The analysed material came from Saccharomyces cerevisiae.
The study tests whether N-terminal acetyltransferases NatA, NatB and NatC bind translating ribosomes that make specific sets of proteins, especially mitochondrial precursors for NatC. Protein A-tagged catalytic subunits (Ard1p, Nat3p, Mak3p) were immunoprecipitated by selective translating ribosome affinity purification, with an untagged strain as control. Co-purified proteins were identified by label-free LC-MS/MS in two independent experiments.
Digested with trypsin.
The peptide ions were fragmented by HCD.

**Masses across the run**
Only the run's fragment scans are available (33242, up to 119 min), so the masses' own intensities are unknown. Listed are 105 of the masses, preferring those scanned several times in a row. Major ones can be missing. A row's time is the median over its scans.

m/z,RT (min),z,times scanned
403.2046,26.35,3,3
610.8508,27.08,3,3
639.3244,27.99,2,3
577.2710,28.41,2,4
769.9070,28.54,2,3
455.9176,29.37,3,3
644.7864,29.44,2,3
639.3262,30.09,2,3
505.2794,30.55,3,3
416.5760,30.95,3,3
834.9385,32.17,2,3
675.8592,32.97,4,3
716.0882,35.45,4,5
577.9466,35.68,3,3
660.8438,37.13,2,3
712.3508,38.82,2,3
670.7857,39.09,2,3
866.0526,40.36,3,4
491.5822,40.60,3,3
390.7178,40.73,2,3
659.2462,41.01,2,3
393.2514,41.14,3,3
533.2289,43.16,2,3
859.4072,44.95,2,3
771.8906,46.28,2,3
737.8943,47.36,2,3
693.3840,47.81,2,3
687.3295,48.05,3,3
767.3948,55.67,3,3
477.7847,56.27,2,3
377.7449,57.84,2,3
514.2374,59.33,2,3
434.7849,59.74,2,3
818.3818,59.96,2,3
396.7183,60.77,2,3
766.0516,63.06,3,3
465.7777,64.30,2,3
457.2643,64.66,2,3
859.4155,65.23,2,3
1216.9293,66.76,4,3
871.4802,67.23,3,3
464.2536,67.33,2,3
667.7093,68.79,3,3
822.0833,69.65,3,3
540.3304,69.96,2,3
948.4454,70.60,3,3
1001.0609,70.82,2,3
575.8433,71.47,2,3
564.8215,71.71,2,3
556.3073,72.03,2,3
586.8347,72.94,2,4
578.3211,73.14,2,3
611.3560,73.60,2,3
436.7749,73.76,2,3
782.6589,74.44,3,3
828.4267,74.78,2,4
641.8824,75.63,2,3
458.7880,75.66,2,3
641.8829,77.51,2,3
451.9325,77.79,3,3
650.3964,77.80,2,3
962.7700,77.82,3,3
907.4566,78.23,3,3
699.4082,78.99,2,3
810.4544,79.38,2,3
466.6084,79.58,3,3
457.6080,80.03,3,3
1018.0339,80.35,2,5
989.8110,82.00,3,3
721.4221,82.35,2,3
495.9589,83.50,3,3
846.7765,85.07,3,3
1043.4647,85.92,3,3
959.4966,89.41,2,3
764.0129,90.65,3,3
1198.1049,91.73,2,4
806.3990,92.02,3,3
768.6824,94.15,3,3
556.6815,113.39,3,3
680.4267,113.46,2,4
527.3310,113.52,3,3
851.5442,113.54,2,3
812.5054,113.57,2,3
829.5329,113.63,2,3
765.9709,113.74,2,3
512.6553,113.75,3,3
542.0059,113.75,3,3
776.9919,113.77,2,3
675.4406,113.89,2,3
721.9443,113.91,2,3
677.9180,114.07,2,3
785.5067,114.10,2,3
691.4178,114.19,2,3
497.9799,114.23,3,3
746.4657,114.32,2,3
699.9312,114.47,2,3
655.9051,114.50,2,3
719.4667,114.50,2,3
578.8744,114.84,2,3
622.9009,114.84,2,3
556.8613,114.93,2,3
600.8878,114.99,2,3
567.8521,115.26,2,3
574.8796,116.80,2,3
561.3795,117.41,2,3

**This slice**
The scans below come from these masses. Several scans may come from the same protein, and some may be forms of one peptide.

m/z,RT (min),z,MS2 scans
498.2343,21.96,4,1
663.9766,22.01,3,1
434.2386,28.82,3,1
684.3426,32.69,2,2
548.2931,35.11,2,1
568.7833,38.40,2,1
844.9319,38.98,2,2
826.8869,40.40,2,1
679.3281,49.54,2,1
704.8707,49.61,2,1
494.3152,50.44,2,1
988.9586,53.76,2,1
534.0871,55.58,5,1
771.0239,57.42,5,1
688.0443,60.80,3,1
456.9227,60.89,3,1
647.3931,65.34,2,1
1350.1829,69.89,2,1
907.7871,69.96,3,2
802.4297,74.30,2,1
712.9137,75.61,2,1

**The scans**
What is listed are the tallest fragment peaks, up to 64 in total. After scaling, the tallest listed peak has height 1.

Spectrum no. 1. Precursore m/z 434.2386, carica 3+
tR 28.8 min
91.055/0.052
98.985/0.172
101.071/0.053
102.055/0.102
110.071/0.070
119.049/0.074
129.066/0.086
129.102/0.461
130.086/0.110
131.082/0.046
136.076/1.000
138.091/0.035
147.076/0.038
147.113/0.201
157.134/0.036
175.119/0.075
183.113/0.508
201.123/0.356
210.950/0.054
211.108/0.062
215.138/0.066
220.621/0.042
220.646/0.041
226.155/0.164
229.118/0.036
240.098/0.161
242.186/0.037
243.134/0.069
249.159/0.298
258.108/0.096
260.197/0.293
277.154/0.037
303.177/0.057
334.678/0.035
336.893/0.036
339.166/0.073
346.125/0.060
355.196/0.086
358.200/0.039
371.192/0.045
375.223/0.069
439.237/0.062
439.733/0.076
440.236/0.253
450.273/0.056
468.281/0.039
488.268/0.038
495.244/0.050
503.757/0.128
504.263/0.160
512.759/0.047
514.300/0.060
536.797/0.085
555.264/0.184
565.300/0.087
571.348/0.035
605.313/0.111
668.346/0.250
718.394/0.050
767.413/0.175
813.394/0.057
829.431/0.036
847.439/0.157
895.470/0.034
Candidates:
* EVPKELTEDLK, secure
Fragment ions:
  147.11 y1
  260.20 y2
  375.22 y3
  504.26 y4
  605.31 y5
  718.39 y6
  847.44 y7
  488.27 y8++
  536.80 y9++
  229.12 b2
  129.10 y1-H2O
  130.09 y1-NH3
  242.19 y2-H2O
  358.20 y3-NH3
  829.43 y7-H2O
  211.11 b2-H2O
  565.30 b5-H2O
  102.06 a1
  201.12 a2
  346.13 int(TED)
  355.20 int(PKE)
  468.28 int(PKEL)

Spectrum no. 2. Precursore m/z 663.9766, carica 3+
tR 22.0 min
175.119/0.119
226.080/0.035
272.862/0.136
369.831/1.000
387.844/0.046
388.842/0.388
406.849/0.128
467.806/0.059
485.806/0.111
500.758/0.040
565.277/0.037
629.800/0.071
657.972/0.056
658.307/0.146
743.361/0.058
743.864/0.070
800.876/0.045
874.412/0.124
Candidates:
* QNFDNIEETGNRYPHR, probable
Fragment ions:
  175.12 y1
  500.76 y8++
  565.28 y9++
  629.80 y10++
  743.36 y12++
  800.88 y13++
  874.41 y14++
  226.08 b2-NH3
  657.97 precursor-H2O+++
  658.31 precursor-NH3+++
  743.86 y12++ iso1

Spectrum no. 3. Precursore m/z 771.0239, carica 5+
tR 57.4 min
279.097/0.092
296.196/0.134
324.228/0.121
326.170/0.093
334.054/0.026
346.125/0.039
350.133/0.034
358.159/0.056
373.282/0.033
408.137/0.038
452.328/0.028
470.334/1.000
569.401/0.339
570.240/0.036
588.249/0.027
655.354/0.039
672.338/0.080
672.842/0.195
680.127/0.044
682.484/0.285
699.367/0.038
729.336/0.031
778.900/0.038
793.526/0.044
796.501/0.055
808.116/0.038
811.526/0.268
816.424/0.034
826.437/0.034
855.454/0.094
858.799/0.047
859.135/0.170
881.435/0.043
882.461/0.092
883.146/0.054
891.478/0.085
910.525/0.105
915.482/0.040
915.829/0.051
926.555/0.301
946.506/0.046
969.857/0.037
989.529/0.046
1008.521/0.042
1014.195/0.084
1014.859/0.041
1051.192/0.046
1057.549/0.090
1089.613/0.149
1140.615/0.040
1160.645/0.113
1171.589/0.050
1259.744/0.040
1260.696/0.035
Candidates:
* ELTEDLKLNDEEIKKPTDGKPVVVAYDELVPLIK, probable
Fragment ions:
  373.28 y3
  470.33 y4
  569.40 y5
  682.48 y6
  811.53 y7
  926.56 y8
  1089.61 y9
  1160.65 y10
  588.25 b5
  1171.59 b10
  1014.20 b27+++
  793.53 y7-H2O
  326.17 b3-H2O
  570.24 b5-H2O
  279.10 int(YD)
  296.20 int(PVV)
  324.23 int(PLI)
  346.13 int(TED)
  350.13 int(AYD)
  358.16 int(EDL)
  408.14 int(YDE)

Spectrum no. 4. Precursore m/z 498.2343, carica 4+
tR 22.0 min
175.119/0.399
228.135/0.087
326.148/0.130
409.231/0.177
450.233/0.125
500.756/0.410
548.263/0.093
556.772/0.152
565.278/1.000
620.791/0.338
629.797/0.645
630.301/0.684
The same neutral mass as scan 2, in a different charge state and at about the same time. The peaks in common include scan 2's y1, y8++, y9++ and y10++.
Candidates:
* QNFDNIEETGNRYPHR, probable
Fragment ions:
  175.12 y1
  409.23 y3
  450.23 y7++
  500.76 y8++
  565.28 y9++
  629.80 y10++
  620.79 y10-H2O++
  228.14 int(NI)
  630.30 y10++ iso1

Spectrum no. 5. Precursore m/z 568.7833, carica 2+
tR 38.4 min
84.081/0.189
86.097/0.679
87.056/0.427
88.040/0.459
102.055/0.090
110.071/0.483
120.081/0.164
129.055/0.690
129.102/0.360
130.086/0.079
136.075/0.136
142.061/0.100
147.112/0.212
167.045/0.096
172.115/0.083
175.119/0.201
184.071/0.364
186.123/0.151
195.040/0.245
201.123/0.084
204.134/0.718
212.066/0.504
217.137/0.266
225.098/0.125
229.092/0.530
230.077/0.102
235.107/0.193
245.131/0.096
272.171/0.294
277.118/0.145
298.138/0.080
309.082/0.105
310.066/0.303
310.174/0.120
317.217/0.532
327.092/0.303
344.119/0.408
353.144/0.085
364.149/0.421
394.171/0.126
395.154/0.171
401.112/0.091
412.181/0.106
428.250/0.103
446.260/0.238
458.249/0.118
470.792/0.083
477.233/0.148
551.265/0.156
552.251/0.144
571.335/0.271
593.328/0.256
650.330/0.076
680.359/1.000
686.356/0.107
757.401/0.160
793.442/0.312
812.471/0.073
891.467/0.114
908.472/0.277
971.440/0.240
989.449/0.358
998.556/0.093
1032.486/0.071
Candidates:
* NNDISFEIGK, secure
Fragment ions:
  147.11 y1
  204.13 y2
  317.22 y3
  446.26 y4
  593.33 y5
  680.36 y6
  793.44 y7
  908.47 y8
  229.09 b2
  344.12 b3
  129.10 y1-H2O
  130.09 y1-NH3
  186.12 y2-H2O
  428.25 y4-H2O
  212.07 b2-NH3
  327.09 b3-NH3
  87.06 a1
  201.12 int(IS)
  230.08 int(ND)
  235.11 int(SF)
  277.12 int(FE)
  364.15 int(SFE)
  477.23 int(ISFE)
  84.08 immonium K-NH3
  86.10 immonium L/I
  88.04 immonium D
  102.06 immonium E
  120.08 immonium F

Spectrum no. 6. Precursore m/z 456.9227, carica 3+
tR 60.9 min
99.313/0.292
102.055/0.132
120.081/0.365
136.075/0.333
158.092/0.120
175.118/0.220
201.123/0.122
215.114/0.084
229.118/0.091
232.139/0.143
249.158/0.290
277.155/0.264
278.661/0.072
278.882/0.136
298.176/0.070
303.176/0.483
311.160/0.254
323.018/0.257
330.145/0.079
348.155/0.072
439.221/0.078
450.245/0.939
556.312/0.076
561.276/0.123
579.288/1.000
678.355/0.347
Candidates:
* YLLTTVVEFAGR, secure
Fragment ions:
  175.12 y1
  232.14 y2
  303.18 y3
  450.25 y4
  579.29 y5
  678.36 y6
  277.16 b2
  158.09 y1-NH3
  215.11 y2-NH3
  561.28 y5-H2O
  249.16 a2
  201.12 int(TV)
  229.12 int(VE)
  330.15 int(EFA-H2O)
  348.16 int(EFA)
  102.06 immonium E
  120.08 immonium F
  136.08 immonium Y

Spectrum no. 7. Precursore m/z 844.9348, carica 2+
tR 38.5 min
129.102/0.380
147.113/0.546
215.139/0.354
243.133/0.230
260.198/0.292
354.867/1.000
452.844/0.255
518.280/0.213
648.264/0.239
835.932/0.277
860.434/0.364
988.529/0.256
Candidates:
* ELTEDLKLNDEEIK, probable
Fragment ions:
  147.11 y1
  260.20 y2
  518.28 y4
  860.43 y7
  988.53 y8
  243.13 b2
  129.10 y1-H2O
  215.14 a2
  835.93 precursor-H2O++

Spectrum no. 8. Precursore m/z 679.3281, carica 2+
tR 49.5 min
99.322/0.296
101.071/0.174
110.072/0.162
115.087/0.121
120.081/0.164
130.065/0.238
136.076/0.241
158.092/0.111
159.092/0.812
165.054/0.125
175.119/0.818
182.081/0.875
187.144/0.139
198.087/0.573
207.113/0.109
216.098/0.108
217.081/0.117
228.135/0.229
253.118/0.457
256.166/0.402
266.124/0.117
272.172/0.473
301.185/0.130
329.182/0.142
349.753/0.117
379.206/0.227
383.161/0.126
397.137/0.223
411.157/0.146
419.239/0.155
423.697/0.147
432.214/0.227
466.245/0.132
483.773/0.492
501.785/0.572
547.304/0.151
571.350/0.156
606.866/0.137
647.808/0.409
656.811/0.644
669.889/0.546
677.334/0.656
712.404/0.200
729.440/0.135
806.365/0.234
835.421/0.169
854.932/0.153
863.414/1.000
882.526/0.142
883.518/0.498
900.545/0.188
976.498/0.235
Candidates:
* HQLPSNWIEAY, secure
Fragment ions:
  182.08 y1
  253.12 y2
  266.12 b2
  379.21 b3
  677.33 b6
  863.41 b7
  432.21 b7++
  976.50 b8
  423.70 b7-NH3++
  835.42 a7
  101.07 immonium Q
  110.07 immonium H
  136.08 immonium Y
  159.09 immonium W

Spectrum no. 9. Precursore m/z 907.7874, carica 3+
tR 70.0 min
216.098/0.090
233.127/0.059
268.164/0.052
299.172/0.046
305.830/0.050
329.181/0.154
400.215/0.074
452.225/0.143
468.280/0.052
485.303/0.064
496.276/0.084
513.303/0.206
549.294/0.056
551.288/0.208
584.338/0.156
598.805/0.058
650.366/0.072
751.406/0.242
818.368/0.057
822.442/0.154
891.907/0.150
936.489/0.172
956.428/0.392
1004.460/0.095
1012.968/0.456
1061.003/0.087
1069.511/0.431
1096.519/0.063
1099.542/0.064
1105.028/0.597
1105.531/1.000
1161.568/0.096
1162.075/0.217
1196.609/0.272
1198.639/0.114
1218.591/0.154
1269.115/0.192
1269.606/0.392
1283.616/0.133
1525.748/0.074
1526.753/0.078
Candidates:
* ALTNLAILEFSNESPYNATVVYNR with a sodium ion in place of a proton (+21.982 Da); the site is not settled, probable
Fragment ions:
  452.23 y3
  551.29 y4
  650.37 y5
  751.41 y6
  822.44 y7
  936.49 y8
  1099.54 y9
  1196.61 y10
  598.81 y10++
  818.37 y14++
  891.91 y15++
  956.43 y16++
  1012.97 y17++
  1069.51 y18++
  1105.03 y19++
  1161.57 y20++
  1218.59 y21++
  1269.12 y22++
  400.22 b4
  513.30 b5
  584.34 b6
  1525.75 b14
  1004.46 y17-NH3++
  1061.00 y18-NH3++
  1096.52 y19-NH3++
  268.16 b3-H2O
  496.28 b5-NH3
  485.30 a5
  216.10 int(TN)
  299.17 int(NLA)
  329.18 int(LTN)
  1105.53 y19++ iso1
  1162.08 y20++ iso1
  1269.61 y22++ iso1
  1526.75 b14 iso1

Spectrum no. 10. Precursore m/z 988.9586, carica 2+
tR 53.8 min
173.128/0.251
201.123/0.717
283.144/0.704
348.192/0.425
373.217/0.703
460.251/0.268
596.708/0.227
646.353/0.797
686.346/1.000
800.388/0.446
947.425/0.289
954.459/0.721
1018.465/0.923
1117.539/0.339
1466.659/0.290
Candidates:
* SIFYSDFVAM(+15.99)NPESPTR, secure
Fragment ions:
  373.22 y3
  460.25 y4
  686.35 y6
  800.39 y7
  947.43 y8
  1018.47 y9
  1117.54 y10
  1466.66 y13
  201.12 b2
  348.19 b3
  954.46 y9-CH4SO
  173.13 a2

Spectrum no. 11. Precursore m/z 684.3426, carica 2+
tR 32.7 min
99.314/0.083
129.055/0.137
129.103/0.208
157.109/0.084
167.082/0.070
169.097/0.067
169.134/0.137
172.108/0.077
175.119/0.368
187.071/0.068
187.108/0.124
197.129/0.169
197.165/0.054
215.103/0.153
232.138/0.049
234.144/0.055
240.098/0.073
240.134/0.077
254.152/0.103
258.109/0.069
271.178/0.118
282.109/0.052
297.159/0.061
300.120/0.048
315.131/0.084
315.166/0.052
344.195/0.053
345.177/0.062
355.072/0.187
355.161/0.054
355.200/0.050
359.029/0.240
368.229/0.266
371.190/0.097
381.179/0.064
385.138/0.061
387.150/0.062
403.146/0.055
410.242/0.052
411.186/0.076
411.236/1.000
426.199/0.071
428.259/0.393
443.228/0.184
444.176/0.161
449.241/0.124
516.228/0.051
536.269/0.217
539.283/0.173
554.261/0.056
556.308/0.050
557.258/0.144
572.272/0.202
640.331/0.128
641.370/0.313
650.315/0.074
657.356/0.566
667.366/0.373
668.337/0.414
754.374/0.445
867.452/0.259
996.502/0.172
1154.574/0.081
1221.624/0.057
Candidates:
* VNGTELAFSSQSK, secure
Fragment ions:
  234.14 y2
  449.24 y4
  536.27 y5
  754.37 y7
  867.45 y8
  996.50 y9
  1154.57 y11
  129.10 y1-H2O
  344.20 y3-H2O
  345.18 y3-NH3
  355.16 b4-NH3
  668.34 b7-NH3

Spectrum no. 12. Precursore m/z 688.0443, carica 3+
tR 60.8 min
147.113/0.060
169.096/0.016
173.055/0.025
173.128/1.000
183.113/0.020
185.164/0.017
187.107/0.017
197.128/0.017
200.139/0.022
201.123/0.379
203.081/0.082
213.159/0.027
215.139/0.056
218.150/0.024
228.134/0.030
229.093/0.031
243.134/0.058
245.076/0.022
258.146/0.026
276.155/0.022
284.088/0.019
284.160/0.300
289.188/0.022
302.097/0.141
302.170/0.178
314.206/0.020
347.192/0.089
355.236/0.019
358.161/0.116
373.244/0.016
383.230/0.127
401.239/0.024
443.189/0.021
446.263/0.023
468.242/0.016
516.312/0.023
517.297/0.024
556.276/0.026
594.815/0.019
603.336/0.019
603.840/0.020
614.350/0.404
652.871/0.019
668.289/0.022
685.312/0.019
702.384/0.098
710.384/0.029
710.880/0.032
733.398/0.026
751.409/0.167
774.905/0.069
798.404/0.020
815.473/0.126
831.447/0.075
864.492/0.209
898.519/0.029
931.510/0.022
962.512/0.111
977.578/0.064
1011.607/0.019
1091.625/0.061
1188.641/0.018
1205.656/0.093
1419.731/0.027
Candidates:
* SITVLEDVNNILHPAVAEK, secure
Fragment ions:
  147.11 y1
  276.16 y2
  347.19 y3
  446.26 y4
  517.30 y5
  614.35 y6
  751.41 y7
  864.49 y8
  977.58 y9
  1091.63 y10
  1205.66 y11
  603.34 y11++
  652.87 y12++
  710.38 y13++
  774.91 y14++
  831.45 y15++
  931.51 y17++
  201.12 b2
  302.17 b3
  401.24 b4
  258.15 y2-H2O
  733.40 y7-H2O
  1188.64 y11-NH3
  183.11 b2-H2O
  284.16 b3-H2O
  383.23 b4-H2O
  173.13 a2
  373.24 a4
  169.10 int(PA)
  185.16 int(VL-CO)
  197.13 int(IT-H2O)
  200.14 int(NI-CO)
  213.16 int(VL)
  215.14 int(IT)
  228.13 int(NI)
  229.09 int(NN)
  243.13 int(LE)
  245.08 int(ED)
  314.21 int(ITV)
  358.16 int(LED)
  443.19 int(DVNN)
  468.24 int(PAVAE)
  603.84 y11++ iso1
  710.88 y13++ iso1

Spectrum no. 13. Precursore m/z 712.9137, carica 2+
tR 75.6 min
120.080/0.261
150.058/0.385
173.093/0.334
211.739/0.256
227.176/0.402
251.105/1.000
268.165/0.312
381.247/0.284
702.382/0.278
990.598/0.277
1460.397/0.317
Candidates:
* ILAQTPVPGLLATM, probable
Fragment ions:
  150.06 y1
  251.11 y2
  702.38 y7
  227.18 b2
  990.60 b10
  173.09 int(AT)
  268.17 int(PGL)
  381.25 int(PGLL)

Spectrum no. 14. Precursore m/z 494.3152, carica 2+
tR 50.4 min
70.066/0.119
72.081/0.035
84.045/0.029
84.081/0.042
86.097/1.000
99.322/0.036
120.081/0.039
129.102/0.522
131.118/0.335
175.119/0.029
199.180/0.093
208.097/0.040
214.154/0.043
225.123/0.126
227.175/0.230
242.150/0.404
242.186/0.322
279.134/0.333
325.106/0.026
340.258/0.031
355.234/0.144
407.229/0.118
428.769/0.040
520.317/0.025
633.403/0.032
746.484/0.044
Candidates:
* LQLILKPY, secure
Fragment ions:
  279.13 y2
  407.23 y3
  520.32 y4
  633.40 y5
  746.48 y6
  242.15 b2
  355.23 b3
  225.12 b2-NH3
  214.15 a2
  199.18 int(LI-CO)
  227.18 int(LI)
  242.19 int(LK)
  340.26 int(LIL)
  70.07 immonium P
  84.05 immonium Q-NH3
  84.08 immonium K-NH3
  86.10 immonium L/I

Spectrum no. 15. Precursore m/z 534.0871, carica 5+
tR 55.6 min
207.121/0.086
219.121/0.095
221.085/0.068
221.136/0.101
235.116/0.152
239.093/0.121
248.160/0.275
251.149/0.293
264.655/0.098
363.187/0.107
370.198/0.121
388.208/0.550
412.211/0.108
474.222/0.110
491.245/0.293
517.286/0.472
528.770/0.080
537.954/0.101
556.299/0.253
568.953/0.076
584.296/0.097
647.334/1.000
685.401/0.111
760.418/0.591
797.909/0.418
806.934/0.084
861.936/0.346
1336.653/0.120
Candidates:
* IHHPAPTSIFNHLEQLALGVQDTK, probable
Fragment ions:
  248.16 y2
  363.19 y3
  491.25 y4
  647.33 y6
  760.42 y7
  251.15 b2
  388.21 b3
  556.30 b5
  797.91 b14++
  861.94 b15++
  474.22 y4-NH3
  370.20 b3-H2O
  412.21 b8-H2O++
  235.12 int(HP)

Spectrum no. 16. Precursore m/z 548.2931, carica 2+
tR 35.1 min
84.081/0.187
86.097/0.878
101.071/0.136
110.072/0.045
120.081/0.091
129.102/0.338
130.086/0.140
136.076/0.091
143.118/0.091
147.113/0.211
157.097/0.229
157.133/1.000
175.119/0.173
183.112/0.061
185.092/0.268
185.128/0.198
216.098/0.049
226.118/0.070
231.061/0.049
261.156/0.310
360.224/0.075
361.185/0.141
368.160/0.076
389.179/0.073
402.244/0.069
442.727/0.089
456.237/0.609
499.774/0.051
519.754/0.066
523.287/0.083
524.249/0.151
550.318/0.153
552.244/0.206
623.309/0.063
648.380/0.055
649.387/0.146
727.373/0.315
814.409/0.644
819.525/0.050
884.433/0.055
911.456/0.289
Candidates:
* AIPSGFYVNK, secure
Fragment ions:
  147.11 y1
  261.16 y2
  360.22 y3
  523.29 y4
  727.37 y6
  814.41 y7
  911.46 y8
  456.24 y8++
  185.13 b2
  129.10 y1-H2O
  130.09 y1-NH3
  157.13 a2
  157.10 int(PS-CO)
  185.09 int(PS)
  368.16 int(GFY)
  389.18 int(PSGF)
  524.25 int(FYVN)
  552.24 int(PSGFY)
  84.08 immonium K-NH3
  86.10 immonium L/I
  120.08 immonium F
  136.08 immonium Y

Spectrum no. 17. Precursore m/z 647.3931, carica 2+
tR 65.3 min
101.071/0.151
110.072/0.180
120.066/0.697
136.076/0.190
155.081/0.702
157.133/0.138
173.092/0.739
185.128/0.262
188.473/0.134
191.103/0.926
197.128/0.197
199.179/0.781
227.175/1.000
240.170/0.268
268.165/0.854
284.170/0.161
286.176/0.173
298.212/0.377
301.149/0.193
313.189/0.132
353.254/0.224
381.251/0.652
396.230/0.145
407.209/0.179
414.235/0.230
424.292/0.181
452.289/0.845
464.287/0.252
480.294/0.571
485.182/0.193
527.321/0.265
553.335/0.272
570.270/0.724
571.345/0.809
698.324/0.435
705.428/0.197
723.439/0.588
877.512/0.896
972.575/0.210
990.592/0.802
Against scan 13, this peptide measures about 131.04 Da lighter. Recurring here: scan 13's b2 and b10. Moved by the same mass: scan 13's y2 to 120.07 (y1 here), y7 to 571.35 (y6 here).
Candidates:
* ILAQTPVPGLLAT, secure
Fragment ions:
  120.07 y1
  191.10 y2
  571.35 y6
  227.18 b2
  298.21 b3
  527.32 b5
  723.44 b7
  877.51 b9
  990.59 b10
  173.09 y2-H2O
  286.18 y3-H2O
  553.34 y6-H2O
  705.43 b7-H2O
  199.18 a2
  155.08 int(PG)
  157.13 int(LA-CO)
  185.13 int(LA)
  197.13 int(PV)
  268.17 int(PGL)
  301.15 int(AQT)
  313.19 int(LAQ)
  381.25 int(PGLL)
  414.24 int(LAQT)
  452.29 int(PGLLA)
  464.29 int(PVPGL)
  101.07 immonium Q

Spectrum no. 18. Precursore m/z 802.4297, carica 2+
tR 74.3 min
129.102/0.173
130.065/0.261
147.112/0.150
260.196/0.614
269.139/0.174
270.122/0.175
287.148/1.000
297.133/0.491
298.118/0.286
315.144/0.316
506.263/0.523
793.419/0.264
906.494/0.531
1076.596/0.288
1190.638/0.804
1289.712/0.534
Candidates:
* QWVNGLSSLIMDLK, secure
Fragment ions:
  147.11 y1
  260.20 y2
  506.26 y4
  906.49 y8
  1076.60 y10
  1190.64 y11
  1289.71 y12
  315.14 b2
  129.10 y1-H2O
  297.13 b2-H2O
  298.12 b2-NH3
  287.15 a2
  793.42 precursor-H2O++

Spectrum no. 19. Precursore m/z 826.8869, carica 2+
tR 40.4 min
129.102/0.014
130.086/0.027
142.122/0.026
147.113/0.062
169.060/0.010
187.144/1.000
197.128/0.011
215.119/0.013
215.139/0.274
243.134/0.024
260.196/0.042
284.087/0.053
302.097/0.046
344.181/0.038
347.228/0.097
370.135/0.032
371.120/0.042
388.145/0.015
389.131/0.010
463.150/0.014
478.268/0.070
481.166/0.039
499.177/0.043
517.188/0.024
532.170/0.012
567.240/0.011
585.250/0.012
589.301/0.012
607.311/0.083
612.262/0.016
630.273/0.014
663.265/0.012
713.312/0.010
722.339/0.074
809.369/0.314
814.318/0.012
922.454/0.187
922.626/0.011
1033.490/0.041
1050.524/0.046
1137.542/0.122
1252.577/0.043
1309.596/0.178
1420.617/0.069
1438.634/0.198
Candidates:
* TIEGDSQLSDEMSIK, secure
Fragment ions:
  147.11 y1
  260.20 y2
  347.23 y3
  478.27 y4
  607.31 y5
  722.34 y6
  809.37 y7
  922.45 y8
  1137.54 y10
  1252.58 y11
  1309.60 y12
  1438.63 y13
  215.14 b2
  344.18 b3
  129.10 y1-H2O
  130.09 y1-NH3
  589.30 y5-H2O
  1033.49 y9-NH3
  1420.62 y13-H2O
  197.13 b2-H2O
  585.25 b6-H2O
  713.31 b7-H2O
  187.14 a2
  243.13 int(IE)
  284.09 int(EGD-H2O)
  302.10 int(EGD)
  388.15 int(GDSQ)
  389.13 int(EGDS)
  463.15 int(SDEM)

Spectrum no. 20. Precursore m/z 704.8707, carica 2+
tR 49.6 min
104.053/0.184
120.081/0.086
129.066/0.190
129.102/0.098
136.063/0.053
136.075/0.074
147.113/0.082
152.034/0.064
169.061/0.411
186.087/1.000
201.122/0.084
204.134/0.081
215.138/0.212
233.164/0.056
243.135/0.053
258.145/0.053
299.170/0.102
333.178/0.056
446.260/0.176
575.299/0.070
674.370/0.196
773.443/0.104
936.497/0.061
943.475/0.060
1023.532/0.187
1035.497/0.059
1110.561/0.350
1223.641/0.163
Candidates:
* GQLSSYVVELEGK, secure
Fragment ions:
  147.11 y1
  204.13 y2
  333.18 y3
  446.26 y4
  575.30 y5
  674.37 y6
  773.44 y7
  936.50 y8
  1023.53 y9
  1110.56 y10
  1223.64 y11
  186.09 b2
  299.17 b3
  129.10 y1-H2O
  169.06 b2-NH3
  201.12 int(LS)
  215.14 int(EL-CO)
  243.14 int(EL)
  136.08 immonium Y

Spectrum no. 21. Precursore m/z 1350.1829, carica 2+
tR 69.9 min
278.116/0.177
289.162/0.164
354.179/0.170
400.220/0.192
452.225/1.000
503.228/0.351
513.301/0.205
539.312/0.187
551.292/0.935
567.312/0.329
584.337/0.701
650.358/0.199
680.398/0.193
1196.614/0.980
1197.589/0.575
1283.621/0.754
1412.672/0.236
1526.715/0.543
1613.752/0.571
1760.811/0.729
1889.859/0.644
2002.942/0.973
Against scan 9, the neutral mass is about 21.99 Da lighter. The peaks in common include that scan's b4, b5, b6, y3, y4, y5 and y10.
Candidates:
* ALTNLAILEFSNESPYNATVVYNR, secure
Fragment ions:
  289.16 y2
  452.23 y3
  551.29 y4
  650.36 y5
  1196.61 y10
  1283.62 y11
  1412.67 y12
  1526.72 y13
  1613.75 y14
  1760.81 y15
  1889.86 y16
  2002.94 y17
  400.22 b4
  513.30 b5
  584.34 b6
  567.31 b6-NH3
  680.40 b7-NH3

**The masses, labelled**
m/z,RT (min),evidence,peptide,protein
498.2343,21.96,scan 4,QNFDNIEETGNRYPHR,CLU1
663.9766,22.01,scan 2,QNFDNIEETGNRYPHR,CLU1
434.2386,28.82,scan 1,EVPKELTEDLK,CLU1
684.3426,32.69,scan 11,VNGTELAFSSQSK,CLU1
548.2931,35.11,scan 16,AIPSGFYVNK,CLU1
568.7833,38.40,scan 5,NNDISFEIGK,CLU1
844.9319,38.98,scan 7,ELTEDLKLNDEEIK,CLU1
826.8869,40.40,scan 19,TIEGDSQLSDEMSIK,CLU1
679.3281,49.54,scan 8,HQLPSNWIEAY,CLU1
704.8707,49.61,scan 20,GQLSSYVVELEGK,CLU1
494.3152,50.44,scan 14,LQLILKPY,CLU1
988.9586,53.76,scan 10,SIFYSDFVAM(+15.99)NPESPTR,CLU1
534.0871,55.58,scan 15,IHHPAPTSIFNHLEQLALGVQDTK,CLU1
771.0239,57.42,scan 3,ELTEDLKLNDEEIKKPTDGKPVVVAYDELVPLIK,CLU1
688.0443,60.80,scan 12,SITVLEDVNNILHPAVAEK,CLU1
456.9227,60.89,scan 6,YLLTTVVEFAGR,CLU1
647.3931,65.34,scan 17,ILAQTPVPGLLAT,CLU1
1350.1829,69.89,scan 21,ALTNLAILEFSNESPYNATVVYNR,CLU1
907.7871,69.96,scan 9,ALTNLAILEFSNESPYNATVVYNR with a sodium ion in place of a proton (+21.982 Da) (unlocalised),CLU1
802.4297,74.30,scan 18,QWVNGLSSLIMDLK,CLU1
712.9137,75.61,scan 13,ILAQTPVPGLLATM,CLU1

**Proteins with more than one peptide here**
- Scans 1, 2, 3, 4, 5, 6, 7, 8, 9, 10, 11, 12, 13, 14, 15, 16, 17, 18, 19, 20 and 21: 19 peptides of Clustered mitochondria protein 1 (CLU1, Q03690). These scans cover residues 40-49, 76-90, 101-108, 255-264, 403-419, 473-484, 486-499, 559-571, 598-613, 773-810, 895-905, 1004-1022, 1064-1087, 1100-1123, 1130-1142 and 1194-1207 of its 1277 residues.